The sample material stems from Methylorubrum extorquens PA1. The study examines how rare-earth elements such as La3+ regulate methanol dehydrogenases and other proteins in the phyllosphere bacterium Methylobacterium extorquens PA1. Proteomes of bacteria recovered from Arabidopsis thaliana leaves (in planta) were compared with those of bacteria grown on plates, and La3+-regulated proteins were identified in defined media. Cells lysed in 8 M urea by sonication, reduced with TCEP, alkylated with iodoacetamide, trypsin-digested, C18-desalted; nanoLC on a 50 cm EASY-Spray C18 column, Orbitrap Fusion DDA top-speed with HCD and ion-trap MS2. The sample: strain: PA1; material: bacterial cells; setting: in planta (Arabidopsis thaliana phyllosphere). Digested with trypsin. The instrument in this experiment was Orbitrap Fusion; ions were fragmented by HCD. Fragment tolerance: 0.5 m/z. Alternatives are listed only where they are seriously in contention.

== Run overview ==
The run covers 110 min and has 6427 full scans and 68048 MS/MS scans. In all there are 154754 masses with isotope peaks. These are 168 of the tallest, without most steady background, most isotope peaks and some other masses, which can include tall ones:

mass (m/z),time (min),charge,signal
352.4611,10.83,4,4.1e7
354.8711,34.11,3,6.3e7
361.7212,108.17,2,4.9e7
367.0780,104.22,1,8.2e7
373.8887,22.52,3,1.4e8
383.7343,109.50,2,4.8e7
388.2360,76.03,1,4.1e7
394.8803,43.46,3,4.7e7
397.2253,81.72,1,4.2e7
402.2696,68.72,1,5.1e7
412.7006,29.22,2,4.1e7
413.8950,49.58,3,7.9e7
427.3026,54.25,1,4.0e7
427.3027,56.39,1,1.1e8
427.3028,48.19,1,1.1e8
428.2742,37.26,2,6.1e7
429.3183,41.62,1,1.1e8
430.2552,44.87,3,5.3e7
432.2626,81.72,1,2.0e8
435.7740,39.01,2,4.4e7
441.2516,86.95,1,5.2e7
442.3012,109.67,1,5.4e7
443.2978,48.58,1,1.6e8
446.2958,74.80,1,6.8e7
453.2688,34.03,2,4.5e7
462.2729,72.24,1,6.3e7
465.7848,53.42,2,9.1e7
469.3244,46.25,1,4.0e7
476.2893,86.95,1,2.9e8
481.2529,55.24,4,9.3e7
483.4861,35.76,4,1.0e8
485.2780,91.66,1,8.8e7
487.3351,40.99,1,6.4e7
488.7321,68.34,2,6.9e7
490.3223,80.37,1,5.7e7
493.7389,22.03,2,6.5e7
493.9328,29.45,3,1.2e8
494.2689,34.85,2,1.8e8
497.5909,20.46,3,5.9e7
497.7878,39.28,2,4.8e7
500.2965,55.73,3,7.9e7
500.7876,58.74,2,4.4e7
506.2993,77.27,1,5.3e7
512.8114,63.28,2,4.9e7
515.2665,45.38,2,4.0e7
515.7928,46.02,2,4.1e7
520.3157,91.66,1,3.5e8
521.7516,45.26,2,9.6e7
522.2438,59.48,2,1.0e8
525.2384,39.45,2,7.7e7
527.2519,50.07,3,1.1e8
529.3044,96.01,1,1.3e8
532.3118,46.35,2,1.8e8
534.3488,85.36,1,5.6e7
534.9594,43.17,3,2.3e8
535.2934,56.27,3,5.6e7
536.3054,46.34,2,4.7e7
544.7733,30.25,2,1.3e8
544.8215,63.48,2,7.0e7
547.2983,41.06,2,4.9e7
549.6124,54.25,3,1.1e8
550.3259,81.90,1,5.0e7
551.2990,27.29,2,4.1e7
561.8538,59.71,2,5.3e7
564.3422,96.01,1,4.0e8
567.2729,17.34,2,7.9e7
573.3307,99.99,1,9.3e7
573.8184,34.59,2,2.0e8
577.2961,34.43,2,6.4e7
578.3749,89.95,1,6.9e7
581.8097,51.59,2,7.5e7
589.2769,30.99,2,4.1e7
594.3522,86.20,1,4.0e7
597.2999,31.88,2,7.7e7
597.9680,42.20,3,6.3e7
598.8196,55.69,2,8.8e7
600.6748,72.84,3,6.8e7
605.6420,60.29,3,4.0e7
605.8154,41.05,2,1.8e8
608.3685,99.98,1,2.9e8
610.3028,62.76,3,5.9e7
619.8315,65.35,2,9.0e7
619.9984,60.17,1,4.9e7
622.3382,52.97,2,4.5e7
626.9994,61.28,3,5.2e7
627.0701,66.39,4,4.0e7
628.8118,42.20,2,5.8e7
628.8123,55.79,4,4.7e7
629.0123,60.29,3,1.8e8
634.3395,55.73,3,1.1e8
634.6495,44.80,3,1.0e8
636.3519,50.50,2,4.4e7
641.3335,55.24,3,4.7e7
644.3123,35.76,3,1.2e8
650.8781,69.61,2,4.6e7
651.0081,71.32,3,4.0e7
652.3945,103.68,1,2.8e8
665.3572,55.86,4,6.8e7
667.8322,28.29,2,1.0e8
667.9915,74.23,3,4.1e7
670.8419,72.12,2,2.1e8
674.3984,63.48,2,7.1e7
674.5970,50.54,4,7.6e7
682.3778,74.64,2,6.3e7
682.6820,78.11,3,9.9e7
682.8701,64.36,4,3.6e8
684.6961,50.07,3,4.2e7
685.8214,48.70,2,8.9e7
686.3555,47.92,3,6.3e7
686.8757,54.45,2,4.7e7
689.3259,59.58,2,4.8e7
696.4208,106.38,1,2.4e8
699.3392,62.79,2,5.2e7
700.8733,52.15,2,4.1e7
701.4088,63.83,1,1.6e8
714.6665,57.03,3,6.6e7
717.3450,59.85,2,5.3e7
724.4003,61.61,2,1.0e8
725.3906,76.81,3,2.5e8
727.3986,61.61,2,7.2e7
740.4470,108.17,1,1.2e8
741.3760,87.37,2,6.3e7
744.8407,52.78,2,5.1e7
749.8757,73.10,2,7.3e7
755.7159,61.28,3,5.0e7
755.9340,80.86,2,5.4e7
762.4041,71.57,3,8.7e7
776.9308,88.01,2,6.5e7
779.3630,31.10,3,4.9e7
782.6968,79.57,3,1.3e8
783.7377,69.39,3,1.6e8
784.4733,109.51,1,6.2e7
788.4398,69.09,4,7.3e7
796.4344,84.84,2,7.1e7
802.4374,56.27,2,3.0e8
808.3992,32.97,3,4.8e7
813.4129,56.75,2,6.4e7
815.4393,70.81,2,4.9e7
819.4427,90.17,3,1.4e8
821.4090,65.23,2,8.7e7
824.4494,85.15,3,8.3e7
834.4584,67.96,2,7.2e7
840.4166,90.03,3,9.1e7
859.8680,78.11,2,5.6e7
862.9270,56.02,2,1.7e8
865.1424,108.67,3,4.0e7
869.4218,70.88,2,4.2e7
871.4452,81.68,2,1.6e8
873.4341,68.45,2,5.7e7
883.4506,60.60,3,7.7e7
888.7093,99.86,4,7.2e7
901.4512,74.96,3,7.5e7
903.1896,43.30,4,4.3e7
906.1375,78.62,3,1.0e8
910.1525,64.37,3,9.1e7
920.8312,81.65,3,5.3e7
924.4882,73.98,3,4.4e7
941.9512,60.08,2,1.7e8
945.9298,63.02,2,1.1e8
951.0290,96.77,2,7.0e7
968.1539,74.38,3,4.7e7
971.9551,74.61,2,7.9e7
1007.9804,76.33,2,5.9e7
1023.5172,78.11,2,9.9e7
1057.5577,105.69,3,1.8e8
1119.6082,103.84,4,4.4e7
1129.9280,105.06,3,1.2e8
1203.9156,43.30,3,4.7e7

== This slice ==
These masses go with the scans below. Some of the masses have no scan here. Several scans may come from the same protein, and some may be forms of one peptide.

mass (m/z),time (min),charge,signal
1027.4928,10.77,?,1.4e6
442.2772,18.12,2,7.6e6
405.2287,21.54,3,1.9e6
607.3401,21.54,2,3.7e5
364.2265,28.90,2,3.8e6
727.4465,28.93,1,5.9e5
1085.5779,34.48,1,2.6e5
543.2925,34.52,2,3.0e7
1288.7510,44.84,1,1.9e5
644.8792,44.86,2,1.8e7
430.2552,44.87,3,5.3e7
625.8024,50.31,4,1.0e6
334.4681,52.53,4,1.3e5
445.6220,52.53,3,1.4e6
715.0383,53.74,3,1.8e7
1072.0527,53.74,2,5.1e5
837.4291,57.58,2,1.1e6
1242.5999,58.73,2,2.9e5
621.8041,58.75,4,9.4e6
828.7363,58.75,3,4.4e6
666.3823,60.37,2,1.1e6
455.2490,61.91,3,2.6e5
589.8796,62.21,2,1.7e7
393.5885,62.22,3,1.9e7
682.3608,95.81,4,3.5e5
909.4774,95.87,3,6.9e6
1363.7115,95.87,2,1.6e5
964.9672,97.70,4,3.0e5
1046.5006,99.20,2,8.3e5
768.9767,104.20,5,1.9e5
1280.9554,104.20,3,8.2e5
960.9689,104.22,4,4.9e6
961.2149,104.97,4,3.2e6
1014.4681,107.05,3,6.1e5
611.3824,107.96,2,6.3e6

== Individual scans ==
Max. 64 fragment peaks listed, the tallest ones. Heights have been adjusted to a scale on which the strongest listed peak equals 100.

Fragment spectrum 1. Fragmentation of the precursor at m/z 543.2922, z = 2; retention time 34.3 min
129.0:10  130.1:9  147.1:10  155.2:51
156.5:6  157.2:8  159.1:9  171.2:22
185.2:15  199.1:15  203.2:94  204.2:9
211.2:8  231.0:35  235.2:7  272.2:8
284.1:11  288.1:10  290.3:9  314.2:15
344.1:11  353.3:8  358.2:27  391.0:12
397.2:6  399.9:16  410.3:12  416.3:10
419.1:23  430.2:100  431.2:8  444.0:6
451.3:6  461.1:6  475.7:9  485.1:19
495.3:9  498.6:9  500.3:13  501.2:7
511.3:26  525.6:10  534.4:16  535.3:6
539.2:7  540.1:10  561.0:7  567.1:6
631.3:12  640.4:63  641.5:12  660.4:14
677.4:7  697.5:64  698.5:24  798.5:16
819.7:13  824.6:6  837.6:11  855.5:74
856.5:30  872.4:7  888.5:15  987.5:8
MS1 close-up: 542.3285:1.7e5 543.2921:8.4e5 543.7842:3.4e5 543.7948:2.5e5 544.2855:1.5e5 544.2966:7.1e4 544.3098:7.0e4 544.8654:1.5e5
Rank 1: VMGTGPIPASR
Confidence: 99%
Protein: Beta-ketothiolase (KEC54_19050, A0AAX3WAP5, Methylorubrum extorquens)
Assignments:
430.2: y4
272.2: y5 2+
640.4: y6
697.5: y7
798.5: y8
399.9: y8 2+
855.5: y9
231.0: b2
288.1: b3
824.6: b9
157.2: y1-H2O
203.2: a2
534.4: precursor-H2O 2+
431.2: y4 13C
641.5: y6 13C
698.5: y7 13C
856.5: y9 13C

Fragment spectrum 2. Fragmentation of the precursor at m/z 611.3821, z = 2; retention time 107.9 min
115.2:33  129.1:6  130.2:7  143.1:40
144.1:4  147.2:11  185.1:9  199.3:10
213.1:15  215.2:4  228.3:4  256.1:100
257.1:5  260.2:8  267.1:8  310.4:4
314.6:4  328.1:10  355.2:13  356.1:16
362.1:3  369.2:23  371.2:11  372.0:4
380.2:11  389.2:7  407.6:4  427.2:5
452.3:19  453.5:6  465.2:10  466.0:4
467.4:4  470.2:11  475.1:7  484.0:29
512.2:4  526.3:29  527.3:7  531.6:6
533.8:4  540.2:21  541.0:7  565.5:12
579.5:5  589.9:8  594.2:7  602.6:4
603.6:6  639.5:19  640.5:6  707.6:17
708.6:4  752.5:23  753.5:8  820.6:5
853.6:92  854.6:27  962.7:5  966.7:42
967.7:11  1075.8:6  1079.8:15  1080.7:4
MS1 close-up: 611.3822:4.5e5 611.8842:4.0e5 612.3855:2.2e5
Rank 1: (carb)-VLITLLHELK
Confidence: 85%
Other contenders: another sequence or form, 15%
Protein: Beta-ketothiolase (KEC54_19050, A0AAX3WAP5, Methylorubrum extorquens)
Assignments:
147.2: y1
260.2: y2
389.2: y3
526.3: y4
639.5: y5
752.5: y6
853.6: y7
966.7: y8
484.0: y8 2+
1079.8: y9
143.1: b1
256.1: b2
369.2: b3
470.2: b4
962.7: b8
1075.8: b9
129.1: y1-H2O
130.2: y1-NH3
371.2: y3-H2O
452.3: b4-H2O
565.5: b5-H2O
115.2: a1
228.3: a2
602.6: precursor-H2O 2+
372.0: y3-H2O 13C
527.3: y4 13C
640.5: y5 13C
753.5: y6 13C
854.6: y7 13C
967.7: y8 13C
1080.7: y9 13C

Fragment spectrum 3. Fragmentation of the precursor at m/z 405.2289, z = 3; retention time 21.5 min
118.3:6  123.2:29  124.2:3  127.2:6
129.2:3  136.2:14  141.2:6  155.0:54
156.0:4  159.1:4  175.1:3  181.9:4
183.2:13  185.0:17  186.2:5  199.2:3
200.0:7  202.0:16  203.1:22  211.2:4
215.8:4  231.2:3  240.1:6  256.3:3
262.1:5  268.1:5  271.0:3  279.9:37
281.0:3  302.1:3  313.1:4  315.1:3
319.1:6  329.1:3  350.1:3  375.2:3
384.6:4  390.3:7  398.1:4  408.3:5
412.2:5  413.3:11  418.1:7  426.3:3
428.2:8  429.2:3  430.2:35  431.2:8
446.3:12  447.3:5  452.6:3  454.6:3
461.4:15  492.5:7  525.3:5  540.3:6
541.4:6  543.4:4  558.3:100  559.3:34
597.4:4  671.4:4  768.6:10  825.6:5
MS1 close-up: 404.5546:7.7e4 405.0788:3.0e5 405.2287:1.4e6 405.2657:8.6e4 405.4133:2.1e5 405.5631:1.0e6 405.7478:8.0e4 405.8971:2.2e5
Relative to scan 1, the neutral mass is about 128.10 Da heavier. Moved by the same mass: that scan's y4 to 558.3 (y5 here), y6 to 768.6 (y7 here), y7 to 825.6 (y8 here).
Rank 1: VMGTGPIPASRK
Confidence: 99%
Protein: Beta-ketothiolase (KEC54_19050, A0AAX3WAP5, Methylorubrum extorquens)
Assignments:
390.3: y3
461.4: y4
558.3: y5
279.9: y5 2+
671.4: y6
768.6: y7
825.6: y8
492.5: y10 2+
446.3: b5
543.4: b6
129.2: y1-H2O
541.4: y5-NH3
203.1: a2
447.3: b5 13C
559.3: y5 13C

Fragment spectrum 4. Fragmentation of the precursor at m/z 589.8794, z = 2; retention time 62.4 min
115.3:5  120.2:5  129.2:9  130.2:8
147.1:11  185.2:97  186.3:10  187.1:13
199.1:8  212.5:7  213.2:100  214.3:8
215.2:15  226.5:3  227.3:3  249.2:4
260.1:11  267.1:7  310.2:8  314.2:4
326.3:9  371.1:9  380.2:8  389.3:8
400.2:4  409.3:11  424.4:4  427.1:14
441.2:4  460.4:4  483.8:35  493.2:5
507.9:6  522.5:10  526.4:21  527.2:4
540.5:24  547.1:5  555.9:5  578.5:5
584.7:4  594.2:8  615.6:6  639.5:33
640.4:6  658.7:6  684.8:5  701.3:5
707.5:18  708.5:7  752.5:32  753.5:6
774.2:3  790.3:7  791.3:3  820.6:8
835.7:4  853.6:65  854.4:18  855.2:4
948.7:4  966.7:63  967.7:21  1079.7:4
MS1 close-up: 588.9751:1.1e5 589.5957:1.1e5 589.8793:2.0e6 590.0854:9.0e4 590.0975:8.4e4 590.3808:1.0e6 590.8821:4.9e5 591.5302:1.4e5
Against scan 2, this peptide measures about 43.01 Da lighter. Shared peaks include scan 2's y3, y4, y5, y6, y7, y8, y8 2+ and y9. Moved by the same mass: scan 2's b2 to 213.2, b3 to 326.3.
Rank 1: VLITLLHELK
Confidence: 99%
Protein: Beta-ketothiolase (KEC54_19050, A0AAX3WAP5, Methylorubrum extorquens)
Assignments:
147.1: y1
260.1: y2
389.3: y3
526.4: y4
639.5: y5
752.5: y6
853.6: y7
966.7: y8
483.8: y8 2+
1079.7: y9
213.2: b2
326.3: b3
540.5: b5
129.2: y1-H2O
835.7: y7-H2O
948.7: y8-H2O
409.3: b4-H2O
522.5: b5-H2O
185.2: a2
527.2: y4 13C
640.4: y5 13C
753.5: y6 13C
854.4: y7 13C
967.7: y8 13C

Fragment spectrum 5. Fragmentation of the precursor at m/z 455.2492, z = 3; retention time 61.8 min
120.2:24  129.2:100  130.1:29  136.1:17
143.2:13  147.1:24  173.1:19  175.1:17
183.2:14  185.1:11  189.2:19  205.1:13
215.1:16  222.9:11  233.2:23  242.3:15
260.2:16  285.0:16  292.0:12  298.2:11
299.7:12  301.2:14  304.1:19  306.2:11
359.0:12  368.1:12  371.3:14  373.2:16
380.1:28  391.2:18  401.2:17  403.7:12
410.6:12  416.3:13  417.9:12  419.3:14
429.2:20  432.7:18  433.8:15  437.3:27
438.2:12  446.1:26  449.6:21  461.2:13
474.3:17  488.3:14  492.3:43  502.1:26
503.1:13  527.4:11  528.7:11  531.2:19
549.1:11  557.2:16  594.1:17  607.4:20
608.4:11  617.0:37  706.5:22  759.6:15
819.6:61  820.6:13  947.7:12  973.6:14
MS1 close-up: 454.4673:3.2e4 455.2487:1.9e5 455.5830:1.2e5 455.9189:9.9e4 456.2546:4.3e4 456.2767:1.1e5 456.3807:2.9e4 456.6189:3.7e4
Rank 1: MGDLKLVDTMIK
Confidence: 99%
Protein: Beta-ketothiolase (KEC54_19050, A0AAX3WAP5, Methylorubrum extorquens)
Assignments:
147.1: y1
260.2: y2
391.2: y3
492.3: y4
607.4: y5
706.5: y6
819.6: y7
410.6: y7 2+
947.7: y8
531.2: y9 2+
617.0: y11 2+
189.2: b2
304.1: b3
973.6: b9
129.2: y1-H2O
373.2: y3-H2O
474.3: y8 2+ or y4-H2O
449.6: precursor-H2O 3+
820.6: y7 13C

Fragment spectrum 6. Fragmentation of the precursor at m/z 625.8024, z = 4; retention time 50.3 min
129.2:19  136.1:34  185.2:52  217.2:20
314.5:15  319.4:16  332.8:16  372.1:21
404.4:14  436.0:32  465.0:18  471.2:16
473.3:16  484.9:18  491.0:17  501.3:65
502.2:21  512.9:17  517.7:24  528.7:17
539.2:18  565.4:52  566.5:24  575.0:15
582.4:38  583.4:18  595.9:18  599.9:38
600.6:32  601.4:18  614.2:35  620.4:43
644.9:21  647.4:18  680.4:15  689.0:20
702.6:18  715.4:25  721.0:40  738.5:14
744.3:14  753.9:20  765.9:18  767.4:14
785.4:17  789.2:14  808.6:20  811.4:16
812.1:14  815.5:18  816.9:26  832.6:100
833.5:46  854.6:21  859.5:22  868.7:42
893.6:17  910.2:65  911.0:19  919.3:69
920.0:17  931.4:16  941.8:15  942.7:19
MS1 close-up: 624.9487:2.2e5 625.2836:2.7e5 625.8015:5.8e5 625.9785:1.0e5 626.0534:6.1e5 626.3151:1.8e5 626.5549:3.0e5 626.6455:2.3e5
Rank 1: KGDTVVDTDEYIRDGATVEAM(ox)AK
Confidence: 99%
Protein: Beta-ketothiolase (KEC54_19050, A0AAX3WAP5, Methylorubrum extorquens)
Assignments:
436.0: y4
565.4: y5
332.8: y6 2+
721.0: y13 2+
501.3: b5
600.6: b6
715.4: b7
931.4: b9
868.7: b16 2+
919.3: b17 2+
582.4: b6-H2O or y11 2+
785.4: y14 2+ or b22 3+
893.6: y16 2+ or y9
136.1: imm(Y)
502.2: b5 13C
566.5: y5 13C

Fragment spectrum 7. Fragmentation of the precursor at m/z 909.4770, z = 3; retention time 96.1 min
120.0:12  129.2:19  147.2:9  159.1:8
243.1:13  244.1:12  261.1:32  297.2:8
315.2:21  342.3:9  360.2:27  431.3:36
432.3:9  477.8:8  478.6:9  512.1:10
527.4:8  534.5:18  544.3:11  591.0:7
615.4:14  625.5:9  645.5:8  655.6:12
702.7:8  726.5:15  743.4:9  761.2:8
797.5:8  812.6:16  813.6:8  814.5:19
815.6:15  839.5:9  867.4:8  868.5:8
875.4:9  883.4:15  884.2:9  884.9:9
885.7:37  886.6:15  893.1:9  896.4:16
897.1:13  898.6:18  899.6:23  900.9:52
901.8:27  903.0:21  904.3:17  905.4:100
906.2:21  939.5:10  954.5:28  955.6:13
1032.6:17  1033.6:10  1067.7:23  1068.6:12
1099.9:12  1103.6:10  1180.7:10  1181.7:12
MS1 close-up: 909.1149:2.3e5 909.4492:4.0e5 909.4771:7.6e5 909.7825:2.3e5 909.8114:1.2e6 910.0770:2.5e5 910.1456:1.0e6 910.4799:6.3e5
Rank 1: AGWKPADLDLIEANEAFAAQALAVNK
Confidence: 99%
Protein: Beta-ketothiolase (KEC54_19050, A0AAX3WAP5, Methylorubrum extorquens)
Assignments:
147.2: y1
261.1: y2
360.2: y3
431.3: y4
544.3: y5
615.4: y6
743.4: y7
814.5: y8
885.7: y9
1032.6: y10
1103.6: y11
315.2: b3
726.5: b7
839.5: b8
954.5: b9
477.8: b9 2+
1067.7: b10
534.5: b10 2+
1180.7: b11
591.0: b11 2+
655.6: b12 2+
812.6: b15 2+
342.3: y3-H2O
527.4: y5-NH3
797.5: y8-NH3
868.5: y9-NH3
297.2: b3-H2O
129.2: b2 or y1-H2O
120.0: imm(F)
159.1: imm(W)
432.3: y4 13C
886.6: y9 13C
955.6: b9 13C
1033.6: y10 13C
1068.6: b10 13C

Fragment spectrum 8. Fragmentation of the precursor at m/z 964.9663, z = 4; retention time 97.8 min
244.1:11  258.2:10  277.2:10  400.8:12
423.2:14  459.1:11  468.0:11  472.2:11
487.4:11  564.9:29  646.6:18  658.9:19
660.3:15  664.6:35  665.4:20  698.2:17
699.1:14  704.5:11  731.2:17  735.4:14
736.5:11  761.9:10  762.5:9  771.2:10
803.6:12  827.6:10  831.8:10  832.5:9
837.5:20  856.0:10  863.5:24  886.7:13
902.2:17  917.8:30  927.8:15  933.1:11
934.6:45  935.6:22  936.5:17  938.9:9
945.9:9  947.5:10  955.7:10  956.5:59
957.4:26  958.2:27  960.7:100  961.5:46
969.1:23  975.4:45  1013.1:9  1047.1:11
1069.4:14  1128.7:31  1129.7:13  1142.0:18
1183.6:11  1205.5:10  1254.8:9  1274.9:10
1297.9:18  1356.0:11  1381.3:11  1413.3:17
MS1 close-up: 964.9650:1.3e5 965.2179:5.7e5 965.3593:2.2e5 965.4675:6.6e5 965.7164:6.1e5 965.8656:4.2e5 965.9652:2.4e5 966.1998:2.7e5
Rank 1: LVDTMIKDGLWDAFNGYHM(ox)GQTAENVAQAFQLTR
Confidence: 85%
Other contenders: LVDTM(ox)IKDGLWDAFNGYHMGQTAENVAQAFQLTR, 5%
The fragments leave the site open.
Protein: Beta-ketothiolase (KEC54_19050, A0AAX3WAP5, Methylorubrum extorquens)
Assignments (top candidate):
664.6: y5
735.4: y6
863.5: y7
934.6: y8
468.0: y8 2+
459.1: b8 2+
487.4: b9 2+
803.6: b14 2+
1205.5: b21 2+
1356.0: b24 2+
975.4: b26 3+
258.2: y2-H2O
955.7: b9-H2O
1254.8: b11-H2O
956.5: b9-NH3 or y25-H2O 3+
960.7: precursor-H2O 4+
935.6: y8 13C

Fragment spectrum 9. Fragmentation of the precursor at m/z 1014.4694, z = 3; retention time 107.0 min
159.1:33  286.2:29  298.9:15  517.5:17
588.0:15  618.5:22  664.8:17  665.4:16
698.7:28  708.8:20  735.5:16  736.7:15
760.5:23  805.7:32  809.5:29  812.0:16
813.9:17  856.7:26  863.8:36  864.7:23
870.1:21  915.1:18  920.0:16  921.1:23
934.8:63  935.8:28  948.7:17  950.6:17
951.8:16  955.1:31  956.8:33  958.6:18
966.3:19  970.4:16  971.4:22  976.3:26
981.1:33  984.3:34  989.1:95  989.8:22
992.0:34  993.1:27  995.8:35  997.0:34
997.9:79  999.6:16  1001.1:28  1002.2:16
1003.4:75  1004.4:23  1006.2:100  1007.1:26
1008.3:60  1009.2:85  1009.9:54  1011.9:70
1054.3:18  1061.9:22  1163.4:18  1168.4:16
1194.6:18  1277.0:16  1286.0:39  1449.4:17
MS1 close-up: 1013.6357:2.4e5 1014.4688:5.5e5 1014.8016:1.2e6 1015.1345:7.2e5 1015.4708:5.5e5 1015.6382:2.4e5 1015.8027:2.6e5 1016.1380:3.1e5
Rank 1: DGLWDAFN(deam)GYHMGQTAENVAQAFQLTR
Confidence: 30%
Other contenders: DGLWDAFNGYHMGQTAEN(deam)VAQAFQLTR, 20%; DGLWDAFNGYHMGQ(deam)TAENVAQAFQLTR, 20%; another sequence or form, 30%
The fragments leave the site open.
Protein: Beta-ketothiolase (KEC54_19050, A0AAX3WAP5, Methylorubrum extorquens), if the peptide is right
Assignments (top candidate):
517.5: y4
664.8: y5
735.5: y6
863.8: y7
934.8: y8
1277.0: y11
1061.9: y19 2+
1286.0: y23 2+
286.2: b3
805.7: b7
159.1: imm(W)
864.7: y7 13C
935.8: y8 13C

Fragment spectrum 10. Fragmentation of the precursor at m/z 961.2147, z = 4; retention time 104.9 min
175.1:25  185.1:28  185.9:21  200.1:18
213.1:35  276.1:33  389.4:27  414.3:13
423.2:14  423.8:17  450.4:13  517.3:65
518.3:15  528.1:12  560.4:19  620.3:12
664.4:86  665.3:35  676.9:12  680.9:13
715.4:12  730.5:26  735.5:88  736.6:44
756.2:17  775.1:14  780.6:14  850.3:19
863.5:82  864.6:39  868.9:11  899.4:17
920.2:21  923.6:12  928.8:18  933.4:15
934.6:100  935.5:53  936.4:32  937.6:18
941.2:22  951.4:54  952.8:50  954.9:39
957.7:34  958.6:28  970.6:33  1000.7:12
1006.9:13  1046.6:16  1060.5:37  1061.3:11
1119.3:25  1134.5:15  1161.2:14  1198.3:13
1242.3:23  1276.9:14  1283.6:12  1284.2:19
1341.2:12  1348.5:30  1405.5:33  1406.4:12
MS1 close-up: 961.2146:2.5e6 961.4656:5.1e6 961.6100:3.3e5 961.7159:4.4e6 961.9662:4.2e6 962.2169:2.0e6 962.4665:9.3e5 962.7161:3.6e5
Compared with scan 8, the neutral mass is about 15.01 Da lighter. Recurring here: scan 8's y5, y6, y7 and y8. Shifted by that mass, divided by the ion's charge: scan 8's b24 2+ to 1348.5.
Rank 1: LVDTMIKDGLWDAFN(deam)GYHMGQTAENVAQAFQLTR
Confidence: 70%
Other contenders: another sequence or form, 30%
Protein: Beta-ketothiolase (KEC54_19050, A0AAX3WAP5, Methylorubrum extorquens), if the peptide is right
Assignments:
175.1: y1
276.1: y2
389.4: y3
517.3: y4
664.4: y5
735.5: y6
863.5: y7
934.6: y8
951.4: y17 2+
1119.3: y20 2+
213.1: b2
560.4: b5
756.2: b20 3+
1283.6: b23 2+
1348.5: b24 2+
1405.5: b25 2+
1060.5: b29 3+
185.1: a2
899.4: b8-NH3 or b24 3+
518.3: y4 13C
665.3: y5 13C
736.6: y6 13C
864.6: y7 13C
935.5: y8 13C

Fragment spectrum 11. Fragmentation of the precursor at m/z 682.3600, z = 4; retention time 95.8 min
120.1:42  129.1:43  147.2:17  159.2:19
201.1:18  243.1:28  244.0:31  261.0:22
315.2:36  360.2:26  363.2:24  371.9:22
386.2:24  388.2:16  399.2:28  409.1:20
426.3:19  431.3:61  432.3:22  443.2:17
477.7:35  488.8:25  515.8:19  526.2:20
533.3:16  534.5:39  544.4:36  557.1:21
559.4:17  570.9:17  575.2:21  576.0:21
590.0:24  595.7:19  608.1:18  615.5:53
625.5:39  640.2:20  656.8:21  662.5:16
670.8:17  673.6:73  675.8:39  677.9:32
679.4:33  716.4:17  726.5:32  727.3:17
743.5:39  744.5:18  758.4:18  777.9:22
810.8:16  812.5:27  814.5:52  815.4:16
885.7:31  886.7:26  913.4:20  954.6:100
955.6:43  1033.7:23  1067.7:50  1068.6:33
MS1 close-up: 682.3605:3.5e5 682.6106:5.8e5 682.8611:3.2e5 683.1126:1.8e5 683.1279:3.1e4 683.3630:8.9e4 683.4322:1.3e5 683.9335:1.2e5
The same neutral mass as scan 7, in a different charge state and at about the same time. The peaks in common include scan 7's y1, y3, y4, y5, y6, y7, y8 and y9.
Rank 1: AGWKPADLDLIEANEAFAAQALAVNK
Confidence: 99%
Protein: Beta-ketothiolase (KEC54_19050, A0AAX3WAP5, Methylorubrum extorquens)
Assignments:
147.2: y1
360.2: y3
431.3: y4
544.4: y5
615.5: y6
743.5: y7
814.5: y8
885.7: y9
129.1: b2
315.2: b3
726.5: b7
954.6: b9
477.7: b9 2+
1067.7: b10
534.5: b10 2+
812.5: b15 2+
426.3: b4-NH3
443.2: b4 or y9 2+
677.9: precursor-H2O 4+
120.1: imm(F)
159.2: imm(W)
432.3: y4 13C
727.3: b7 13C
744.5: y7 13C
815.4: y8 13C
955.6: b9 13C
1068.6: b10 13C

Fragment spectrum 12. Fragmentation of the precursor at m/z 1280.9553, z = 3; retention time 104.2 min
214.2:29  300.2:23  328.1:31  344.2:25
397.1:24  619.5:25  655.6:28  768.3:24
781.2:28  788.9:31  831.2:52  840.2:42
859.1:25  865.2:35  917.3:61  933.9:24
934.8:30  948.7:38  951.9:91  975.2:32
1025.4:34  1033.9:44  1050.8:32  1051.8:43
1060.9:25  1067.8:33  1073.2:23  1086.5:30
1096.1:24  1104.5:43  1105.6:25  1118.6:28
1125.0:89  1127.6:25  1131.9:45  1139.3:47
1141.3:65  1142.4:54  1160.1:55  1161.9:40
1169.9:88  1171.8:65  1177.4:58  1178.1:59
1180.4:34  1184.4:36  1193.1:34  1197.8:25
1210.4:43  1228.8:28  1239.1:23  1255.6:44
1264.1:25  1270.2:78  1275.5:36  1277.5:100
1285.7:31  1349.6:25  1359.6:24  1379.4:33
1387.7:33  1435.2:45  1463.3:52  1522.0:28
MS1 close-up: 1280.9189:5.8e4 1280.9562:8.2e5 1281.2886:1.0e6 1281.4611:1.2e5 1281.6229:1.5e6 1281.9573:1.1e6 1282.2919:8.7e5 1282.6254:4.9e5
Rank 1: LVDTMIKDGLWDAFNGYHMGQTAENVAQAFQLTR
Confidence: 90%
Protein: Beta-ketothiolase (KEC54_19050, A0AAX3WAP5, Methylorubrum extorquens)
Assignments:
951.9: y17 2+
1118.6: y20 2+
1435.2: y25 2+
1463.3: y26 2+
1210.4: y32 3+
328.1: b3
1086.5: b10
1387.7: b12
1104.5: b19 2+
300.2: a3
1359.6: a12

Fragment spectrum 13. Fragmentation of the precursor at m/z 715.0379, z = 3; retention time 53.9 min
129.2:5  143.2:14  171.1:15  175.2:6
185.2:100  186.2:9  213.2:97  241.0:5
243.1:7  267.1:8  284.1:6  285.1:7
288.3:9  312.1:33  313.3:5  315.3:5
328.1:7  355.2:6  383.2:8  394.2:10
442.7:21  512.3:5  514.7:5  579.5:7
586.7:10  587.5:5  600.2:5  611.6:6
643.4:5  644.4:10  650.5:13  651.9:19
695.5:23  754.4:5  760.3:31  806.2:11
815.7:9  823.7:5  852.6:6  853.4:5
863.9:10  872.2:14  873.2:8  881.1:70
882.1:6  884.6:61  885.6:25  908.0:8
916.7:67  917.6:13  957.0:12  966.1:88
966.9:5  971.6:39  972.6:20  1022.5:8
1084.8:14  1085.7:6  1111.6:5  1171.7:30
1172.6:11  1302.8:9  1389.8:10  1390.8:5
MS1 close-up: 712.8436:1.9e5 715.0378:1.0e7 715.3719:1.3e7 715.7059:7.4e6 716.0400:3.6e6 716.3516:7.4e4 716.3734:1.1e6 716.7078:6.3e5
Rank 1: VIVAGGQESMSLSPHAQYLR
Confidence: 99%
Protein: Beta-ketothiolase (KEC54_19050, A0AAX3WAP5, Methylorubrum extorquens)
Assignments:
175.2: y1
288.3: y2
579.5: y4
650.5: y5
884.6: y7
442.7: y7 2+
971.6: y8
1084.8: y9
1171.7: y10
586.7: y10 2+
1302.8: y11
651.9: y11 2+
1389.8: y12
695.5: y12 2+
760.3: y13 2+
852.6: y15 2+
881.1: y16 2+
916.7: y17 2+
611.6: y17 3+
966.1: y18 2+
644.4: y18 3+
1022.5: y19 2+
213.2: b2
312.1: b3
754.4: b8
872.2: y16-H2O 2+
957.0: y18-H2O 2+
185.2: a2
885.6: y7 13C
1085.7: y9 13C
1390.8: y12 13C

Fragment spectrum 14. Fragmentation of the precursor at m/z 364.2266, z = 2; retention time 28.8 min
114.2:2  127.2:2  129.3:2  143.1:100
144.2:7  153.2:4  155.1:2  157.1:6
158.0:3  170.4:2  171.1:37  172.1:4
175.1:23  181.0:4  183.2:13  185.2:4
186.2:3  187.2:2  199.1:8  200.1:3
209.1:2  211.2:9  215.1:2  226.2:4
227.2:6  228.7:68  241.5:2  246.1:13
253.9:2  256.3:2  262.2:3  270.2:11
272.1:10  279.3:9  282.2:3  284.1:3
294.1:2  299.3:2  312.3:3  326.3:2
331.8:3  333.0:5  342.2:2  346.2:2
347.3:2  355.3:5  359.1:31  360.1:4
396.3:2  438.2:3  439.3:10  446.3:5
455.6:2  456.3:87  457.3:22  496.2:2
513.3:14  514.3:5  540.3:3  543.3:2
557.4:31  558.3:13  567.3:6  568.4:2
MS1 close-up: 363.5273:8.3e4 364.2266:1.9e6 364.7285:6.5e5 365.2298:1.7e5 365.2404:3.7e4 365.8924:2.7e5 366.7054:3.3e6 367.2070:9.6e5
Rank 1: GITPLAR
Confidence: 95%
Protein: Beta-ketothiolase (KEC54_19050, A0AAX3WAP5, Methylorubrum extorquens)
Assignments:
175.1: y1
246.1: y2
359.1: y3
456.3: y4
228.7: y4 2+
557.4: y5
279.3: y5 2+
171.1: b2
272.1: b3
157.1: y1-H2O
438.2: y4-H2O
439.3: y4-NH3
540.3: y5-NH3
270.2: y5-H2O 2+
143.1: a2
360.1: y3 13C
457.3: y4 13C
558.3: y5 13C

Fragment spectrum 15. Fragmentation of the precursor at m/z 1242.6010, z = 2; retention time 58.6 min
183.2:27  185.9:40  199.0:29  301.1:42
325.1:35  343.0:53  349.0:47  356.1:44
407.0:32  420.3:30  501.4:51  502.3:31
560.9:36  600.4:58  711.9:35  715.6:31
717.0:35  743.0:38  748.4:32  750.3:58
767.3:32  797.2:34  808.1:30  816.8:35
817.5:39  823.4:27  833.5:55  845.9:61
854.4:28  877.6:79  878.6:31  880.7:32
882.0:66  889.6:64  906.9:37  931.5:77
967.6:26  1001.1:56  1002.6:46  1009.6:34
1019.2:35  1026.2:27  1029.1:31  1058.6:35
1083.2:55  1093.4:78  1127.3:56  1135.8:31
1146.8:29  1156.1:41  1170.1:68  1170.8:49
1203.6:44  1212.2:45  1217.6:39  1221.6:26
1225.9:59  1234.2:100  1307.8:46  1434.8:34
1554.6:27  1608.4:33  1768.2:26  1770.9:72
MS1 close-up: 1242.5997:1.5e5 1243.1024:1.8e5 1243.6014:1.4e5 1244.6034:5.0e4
Compared with scan 6, the neutral mass is about 15.99 Da lighter. The peaks in common include that scan's b5, b6, b7 and b9. Moved by the same mass: scan 6's y4 to 420.3.
Rank 1: KGDTVVDTDEYIRDGATVEAMAK
Confidence: 90%
Protein: Beta-ketothiolase (KEC54_19050, A0AAX3WAP5, Methylorubrum extorquens)
Assignments:
349.0: y3
420.3: y4
877.6: y9
185.9: b2
301.1: b3
501.4: b5
600.4: b6
715.6: b7
931.5: b9
878.6: y9 13C

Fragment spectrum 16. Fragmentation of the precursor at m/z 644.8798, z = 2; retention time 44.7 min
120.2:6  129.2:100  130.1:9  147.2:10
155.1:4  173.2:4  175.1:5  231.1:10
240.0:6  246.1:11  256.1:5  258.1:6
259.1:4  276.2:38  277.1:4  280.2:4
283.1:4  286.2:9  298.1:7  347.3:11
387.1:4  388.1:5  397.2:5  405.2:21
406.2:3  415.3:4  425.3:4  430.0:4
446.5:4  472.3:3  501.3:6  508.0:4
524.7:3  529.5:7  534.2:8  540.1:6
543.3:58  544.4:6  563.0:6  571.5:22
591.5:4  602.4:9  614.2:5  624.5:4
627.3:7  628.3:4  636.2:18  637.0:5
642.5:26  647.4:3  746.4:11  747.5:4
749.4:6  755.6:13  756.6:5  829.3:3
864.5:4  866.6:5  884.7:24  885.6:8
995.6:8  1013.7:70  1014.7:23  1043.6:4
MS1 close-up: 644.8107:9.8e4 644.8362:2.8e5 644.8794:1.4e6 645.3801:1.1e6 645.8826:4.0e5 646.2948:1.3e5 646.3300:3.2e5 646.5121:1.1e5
Rank 1: FKEEIVPVTVK
Confidence: 99%
Protein: Beta-ketothiolase (KEC54_19050, A0AAX3WAP5, Methylorubrum extorquens)
Assignments:
147.2: y1
246.1: y2
347.3: y3
446.5: y4
543.3: y5
642.5: y6
755.6: y7
884.7: y8
1013.7: y9
571.5: y10 2+
276.2: b2
405.2: b3
534.2: b4
647.4: b5
746.4: b6
1043.6: b9
129.2: y1-H2O
624.5: y6-H2O
866.6: y8-H2O
995.6: y9-H2O
258.1: b2-H2O
388.1: b3-NH3
636.2: precursor-H2O 2+
406.2: b3 13C
544.4: y5 13C
747.5: b6 13C
756.6: y7 13C
885.6: y8 13C
1014.7: y9 13C

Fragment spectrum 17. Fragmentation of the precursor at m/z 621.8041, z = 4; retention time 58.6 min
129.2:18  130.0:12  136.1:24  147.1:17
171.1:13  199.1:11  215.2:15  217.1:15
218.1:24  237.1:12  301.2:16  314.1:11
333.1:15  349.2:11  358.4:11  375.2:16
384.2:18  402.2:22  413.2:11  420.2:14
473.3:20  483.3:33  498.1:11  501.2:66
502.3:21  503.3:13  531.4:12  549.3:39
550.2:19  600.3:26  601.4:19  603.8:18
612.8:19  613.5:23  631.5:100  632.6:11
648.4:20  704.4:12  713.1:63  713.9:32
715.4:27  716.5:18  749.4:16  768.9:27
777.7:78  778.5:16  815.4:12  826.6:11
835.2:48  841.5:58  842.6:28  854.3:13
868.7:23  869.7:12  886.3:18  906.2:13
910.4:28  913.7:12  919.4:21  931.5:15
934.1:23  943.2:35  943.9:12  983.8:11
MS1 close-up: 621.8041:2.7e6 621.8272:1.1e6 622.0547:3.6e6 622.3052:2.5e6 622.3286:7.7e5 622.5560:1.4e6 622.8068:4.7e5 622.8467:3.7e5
Same neutral mass as scan 15, at another charge and at about the same time. Shared peaks include that scan's b3, b5, b6, b7, b9, y3 and y4.
Rank 1: KGDTVVDTDEYIRDGATVEAMAK
Confidence: 99%
Protein: Beta-ketothiolase (KEC54_19050, A0AAX3WAP5, Methylorubrum extorquens)
Assignments:
147.1: y1
218.1: y2
349.2: y3
420.2: y4
549.3: y5
648.4: y6
749.4: y7
375.2: y7 2+
631.5: y12 2+
713.1: y13 2+
777.7: y14 2+
835.2: y15 2+
943.2: y17 2+
301.2: b3
402.2: b4
501.2: b5
600.3: b6
715.4: b7
358.4: b7 2+
931.5: b9
868.7: b16 2+
919.4: b17 2+
384.2: b4-H2O
483.3: b5-H2O
136.1: imm(Y)
502.3: b5 13C
550.2: y5 13C

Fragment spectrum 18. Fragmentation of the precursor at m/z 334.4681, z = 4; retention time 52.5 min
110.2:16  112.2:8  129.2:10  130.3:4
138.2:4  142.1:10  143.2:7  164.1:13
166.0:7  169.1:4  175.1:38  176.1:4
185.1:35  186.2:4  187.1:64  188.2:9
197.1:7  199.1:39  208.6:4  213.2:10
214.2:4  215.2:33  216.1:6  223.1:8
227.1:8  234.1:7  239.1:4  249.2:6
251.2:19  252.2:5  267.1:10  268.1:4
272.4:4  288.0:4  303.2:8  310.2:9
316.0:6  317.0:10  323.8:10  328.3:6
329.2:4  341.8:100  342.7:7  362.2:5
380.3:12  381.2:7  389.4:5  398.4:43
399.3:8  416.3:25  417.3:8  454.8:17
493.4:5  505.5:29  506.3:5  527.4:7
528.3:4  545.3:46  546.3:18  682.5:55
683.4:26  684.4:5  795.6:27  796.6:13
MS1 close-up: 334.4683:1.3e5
Against scan 4, the neutral mass is about 156.10 Da heavier. Recurring here: that scan's b2. Shifted by that mass: scan 4's y1 to 303.2 (y2 here), y2 to 416.3 (y3 here), y3 to 545.3 (y4 here), y4 to 682.5 (y5 here), y5 to 795.6 (y6 here).
Rank 1: VLITLLHELKR
Confidence: 99%
Protein: Beta-ketothiolase (KEC54_19050, A0AAX3WAP5, Methylorubrum extorquens)
Assignments:
175.1: y1
303.2: y2
416.3: y3
545.3: y4
682.5: y5
341.8: y5 2+
795.6: y6
398.4: y6 2+
454.8: y7 2+
505.5: y8 2+
213.2: b2
527.4: y4-H2O
185.1: a2
417.3: y3 13C
546.3: y4 13C
683.4: y5 13C
796.6: y6 13C

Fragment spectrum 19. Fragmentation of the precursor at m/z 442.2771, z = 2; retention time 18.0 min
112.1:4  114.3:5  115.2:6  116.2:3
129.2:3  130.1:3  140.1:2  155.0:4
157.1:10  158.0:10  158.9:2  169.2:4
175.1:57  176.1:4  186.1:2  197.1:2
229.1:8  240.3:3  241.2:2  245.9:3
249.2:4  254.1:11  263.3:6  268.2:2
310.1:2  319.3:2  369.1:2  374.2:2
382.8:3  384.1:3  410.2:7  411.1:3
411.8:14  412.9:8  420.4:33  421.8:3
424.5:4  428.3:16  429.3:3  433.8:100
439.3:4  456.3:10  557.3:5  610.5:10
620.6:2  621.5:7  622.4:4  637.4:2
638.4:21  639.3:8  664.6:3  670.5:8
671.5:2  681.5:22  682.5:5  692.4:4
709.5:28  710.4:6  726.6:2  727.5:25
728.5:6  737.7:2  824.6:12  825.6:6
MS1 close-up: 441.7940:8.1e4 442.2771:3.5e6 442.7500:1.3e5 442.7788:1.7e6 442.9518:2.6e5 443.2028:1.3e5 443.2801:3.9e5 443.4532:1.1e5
Relative to scan 14, this peptide measures about 156.10 Da heavier. The peaks in common include that scan's y1, y4 and y5. Moved by the same mass: scan 14's b3 to 428.3 (b4 here).
Rank 1: RGITPLAR
Confidence: 99%
Protein: Beta-ketothiolase (KEC54_19050, A0AAX3WAP5, Methylorubrum extorquens)
Assignments:
175.1: y1
456.3: y4
557.3: y5
670.5: y6
727.5: y7
428.3: b4
638.4: b6
709.5: b7
157.1: y1-H2O
158.0: y1-NH3
439.3: y4-NH3
197.1: b2-NH3
410.2: b4-H2O
621.5: b6-NH3
692.4: b7-NH3
129.2: a1
186.1: a2
610.5: a6
229.1: y2-NH3 or y4 2+
429.3: b4 13C
639.3: b6 13C
671.5: y6 13C
728.5: y7 13C

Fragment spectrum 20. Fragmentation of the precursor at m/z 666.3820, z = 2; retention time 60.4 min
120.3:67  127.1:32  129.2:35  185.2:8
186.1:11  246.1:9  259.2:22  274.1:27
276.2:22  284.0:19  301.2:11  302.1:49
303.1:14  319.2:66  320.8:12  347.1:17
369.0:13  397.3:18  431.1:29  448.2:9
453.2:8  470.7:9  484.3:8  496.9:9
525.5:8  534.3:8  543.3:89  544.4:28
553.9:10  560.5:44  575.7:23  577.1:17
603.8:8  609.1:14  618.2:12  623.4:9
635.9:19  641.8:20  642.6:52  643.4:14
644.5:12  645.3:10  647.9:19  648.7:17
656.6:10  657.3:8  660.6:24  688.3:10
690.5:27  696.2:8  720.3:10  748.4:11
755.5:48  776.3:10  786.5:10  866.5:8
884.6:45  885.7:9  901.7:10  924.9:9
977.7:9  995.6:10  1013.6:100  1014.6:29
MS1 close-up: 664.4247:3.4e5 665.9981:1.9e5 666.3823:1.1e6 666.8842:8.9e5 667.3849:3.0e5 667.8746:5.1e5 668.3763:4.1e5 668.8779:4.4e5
Against scan 16, the neutral mass is about 43.00 Da heavier. Recurring here: scan 16's y2, y3, y5, y6, y7, y8 and y9. Moved by the same mass: scan 16's b2 to 319.2, b3 to 448.2.
Rank 1: (carb)-FKEEIVPVTVK
Confidence: 50%
Other contenders: FK(carb)EEIVPVTVK, 40%
The fragments leave the site open.
Protein: Beta-ketothiolase (KEC54_19050, A0AAX3WAP5, Methylorubrum extorquens)
Assignments (top candidate):
246.1: y2
347.1: y3
543.3: y5
642.6: y6
755.5: y7
884.6: y8
1013.6: y9
319.2: b2
448.2: b3
129.2: y1-H2O
866.5: y8-H2O
995.6: y9-H2O
301.2: b2-H2O
302.1: b2-NH3
657.3: precursor-H2O 2+
120.3: imm(F)
544.4: y5 13C
643.4: y6 13C
885.7: y8 13C
1014.6: y9 13C

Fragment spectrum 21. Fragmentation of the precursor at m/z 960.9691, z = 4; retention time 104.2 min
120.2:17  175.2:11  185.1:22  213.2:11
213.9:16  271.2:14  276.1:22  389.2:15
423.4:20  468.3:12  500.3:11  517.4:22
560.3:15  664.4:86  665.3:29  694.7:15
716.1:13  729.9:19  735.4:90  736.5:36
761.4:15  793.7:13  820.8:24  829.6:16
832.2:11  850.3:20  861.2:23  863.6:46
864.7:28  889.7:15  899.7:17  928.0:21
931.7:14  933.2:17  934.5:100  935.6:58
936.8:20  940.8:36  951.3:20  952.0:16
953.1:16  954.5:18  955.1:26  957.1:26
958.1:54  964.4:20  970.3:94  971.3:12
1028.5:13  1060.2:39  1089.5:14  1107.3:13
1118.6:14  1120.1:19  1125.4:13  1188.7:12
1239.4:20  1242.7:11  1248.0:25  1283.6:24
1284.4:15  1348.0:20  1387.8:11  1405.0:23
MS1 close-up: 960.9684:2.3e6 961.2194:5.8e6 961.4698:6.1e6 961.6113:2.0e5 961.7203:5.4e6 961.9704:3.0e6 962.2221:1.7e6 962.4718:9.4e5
Compared with scan 8, the neutral mass is about 15.99 Da lighter. The peaks in common include that scan's y5, y6, y7 and y8.
Rank 1: LVDTMIKDGLWDAFNGYHMGQTAENVAQAFQLTR
Confidence: 99%
Protein: Beta-ketothiolase (KEC54_19050, A0AAX3WAP5, Methylorubrum extorquens)
Assignments:
175.2: y1
276.1: y2
389.2: y3
517.4: y4
664.4: y5
735.4: y6
863.6: y7
934.5: y8
1118.6: y20 2+
213.2: b2
560.3: b5
1387.8: b12
694.7: b12 2+
729.9: b13 2+
1248.0: b22 2+
832.2: b22 3+
1283.6: b23 2+
1405.0: b25 2+
1060.2: b29 3+
500.3: y4-NH3
185.1: a2
1348.0: b24 2+ or y12
120.2: imm(F)
665.3: y5 13C
736.5: y6 13C
864.7: y7 13C
935.6: y8 13C

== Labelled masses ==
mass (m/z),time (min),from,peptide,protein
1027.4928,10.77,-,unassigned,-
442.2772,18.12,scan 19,RGITPLAR,Beta-ketothiolase (A0AAX3WAP5)
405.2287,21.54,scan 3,VMGTGPIPASRK,Beta-ketothiolase (A0AAX3WAP5)
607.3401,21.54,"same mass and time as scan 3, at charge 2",VMGTGPIPASRK,Beta-ketothiolase (A0AAX3WAP5)
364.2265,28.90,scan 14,GITPLAR,Beta-ketothiolase (A0AAX3WAP5)
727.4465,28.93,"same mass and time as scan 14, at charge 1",GITPLAR,Beta-ketothiolase (A0AAX3WAP5)
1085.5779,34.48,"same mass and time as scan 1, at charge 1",VMGTGPIPASR,Beta-ketothiolase (A0AAX3WAP5)
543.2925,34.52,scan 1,VMGTGPIPASR,Beta-ketothiolase (A0AAX3WAP5)
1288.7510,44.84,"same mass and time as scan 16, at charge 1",FKEEIVPVTVK,Beta-ketothiolase (A0AAX3WAP5)
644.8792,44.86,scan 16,FKEEIVPVTVK,Beta-ketothiolase (A0AAX3WAP5)
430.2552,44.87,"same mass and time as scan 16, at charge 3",FKEEIVPVTVK,Beta-ketothiolase (A0AAX3WAP5)
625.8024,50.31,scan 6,KGDTVVDTDEYIRDGATVEAM(ox)AK,Beta-ketothiolase (A0AAX3WAP5)
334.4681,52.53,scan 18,VLITLLHELKR,Beta-ketothiolase (A0AAX3WAP5)
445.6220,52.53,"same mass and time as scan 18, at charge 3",VLITLLHELKR,Beta-ketothiolase (A0AAX3WAP5)
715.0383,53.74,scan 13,VIVAGGQESMSLSPHAQYLR,Beta-ketothiolase (A0AAX3WAP5)
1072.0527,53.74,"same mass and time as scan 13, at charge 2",VIVAGGQESMSLSPHAQYLR,Beta-ketothiolase (A0AAX3WAP5)
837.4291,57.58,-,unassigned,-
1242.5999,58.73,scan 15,KGDTVVDTDEYIRDGATVEAMAK,Beta-ketothiolase (A0AAX3WAP5)
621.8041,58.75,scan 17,KGDTVVDTDEYIRDGATVEAMAK,Beta-ketothiolase (A0AAX3WAP5)
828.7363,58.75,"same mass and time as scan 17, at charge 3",KGDTVVDTDEYIRDGATVEAMAK,Beta-ketothiolase (A0AAX3WAP5)
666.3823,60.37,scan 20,(carb)-FKEEIVPVTVK (site uncertain),Beta-ketothiolase (A0AAX3WAP5)
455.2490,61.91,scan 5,MGDLKLVDTMIK,Beta-ketothiolase (A0AAX3WAP5)
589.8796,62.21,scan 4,VLITLLHELK,Beta-ketothiolase (A0AAX3WAP5)
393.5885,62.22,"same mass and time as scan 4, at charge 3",VLITLLHELK,Beta-ketothiolase (A0AAX3WAP5)
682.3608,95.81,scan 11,AGWKPADLDLIEANEAFAAQALAVNK,Beta-ketothiolase (A0AAX3WAP5)
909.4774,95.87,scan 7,AGWKPADLDLIEANEAFAAQALAVNK,Beta-ketothiolase (A0AAX3WAP5)
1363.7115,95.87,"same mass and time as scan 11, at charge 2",AGWKPADLDLIEANEAFAAQALAVNK,Beta-ketothiolase (A0AAX3WAP5)
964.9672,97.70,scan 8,LVDTMIKDGLWDAFNGYHM(ox)GQTAENVAQAFQLTR (site uncertain),Beta-ketothiolase (A0AAX3WAP5)
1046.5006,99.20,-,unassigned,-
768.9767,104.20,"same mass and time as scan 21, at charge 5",LVDTMIKDGLWDAFNGYHMGQTAENVAQAFQLTR,Beta-ketothiolase (A0AAX3WAP5)
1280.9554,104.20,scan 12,LVDTMIKDGLWDAFNGYHMGQTAENVAQAFQLTR,Beta-ketothiolase (A0AAX3WAP5)
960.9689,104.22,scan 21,LVDTMIKDGLWDAFNGYHMGQTAENVAQAFQLTR,Beta-ketothiolase (A0AAX3WAP5)
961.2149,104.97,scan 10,LVDTMIKDGLWDAFN(deam)GYHMGQTAENVAQAFQLTR (uncertain),"Beta-ketothiolase (A0AAX3WAP5), if the peptide is right"
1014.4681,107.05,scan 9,DGLWDAFN(deam)GYHMGQTAENVAQAFQLTR (only a guess),"Beta-ketothiolase (A0AAX3WAP5), if the peptide is right"
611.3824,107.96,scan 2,(carb)-VLITLLHELK,Beta-ketothiolase (A0AAX3WAP5)

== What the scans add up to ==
- Scans 1, 2, 3, 4, 5, 6, 7, 8, 11, 12, 13, 14, 15, 16, 17, 18, 19, 20 and 21: 12 peptides of Beta-ketothiolase (KEC54_19050, A0AAX3WAP5, Methylorubrum extorquens). These scans cover residues 112-131, 136-174, 197-207, 210-232, 269-276, 289-300, 305-330 and 359-369 of its 394 residues. Scans 9 and 10 may belong here too.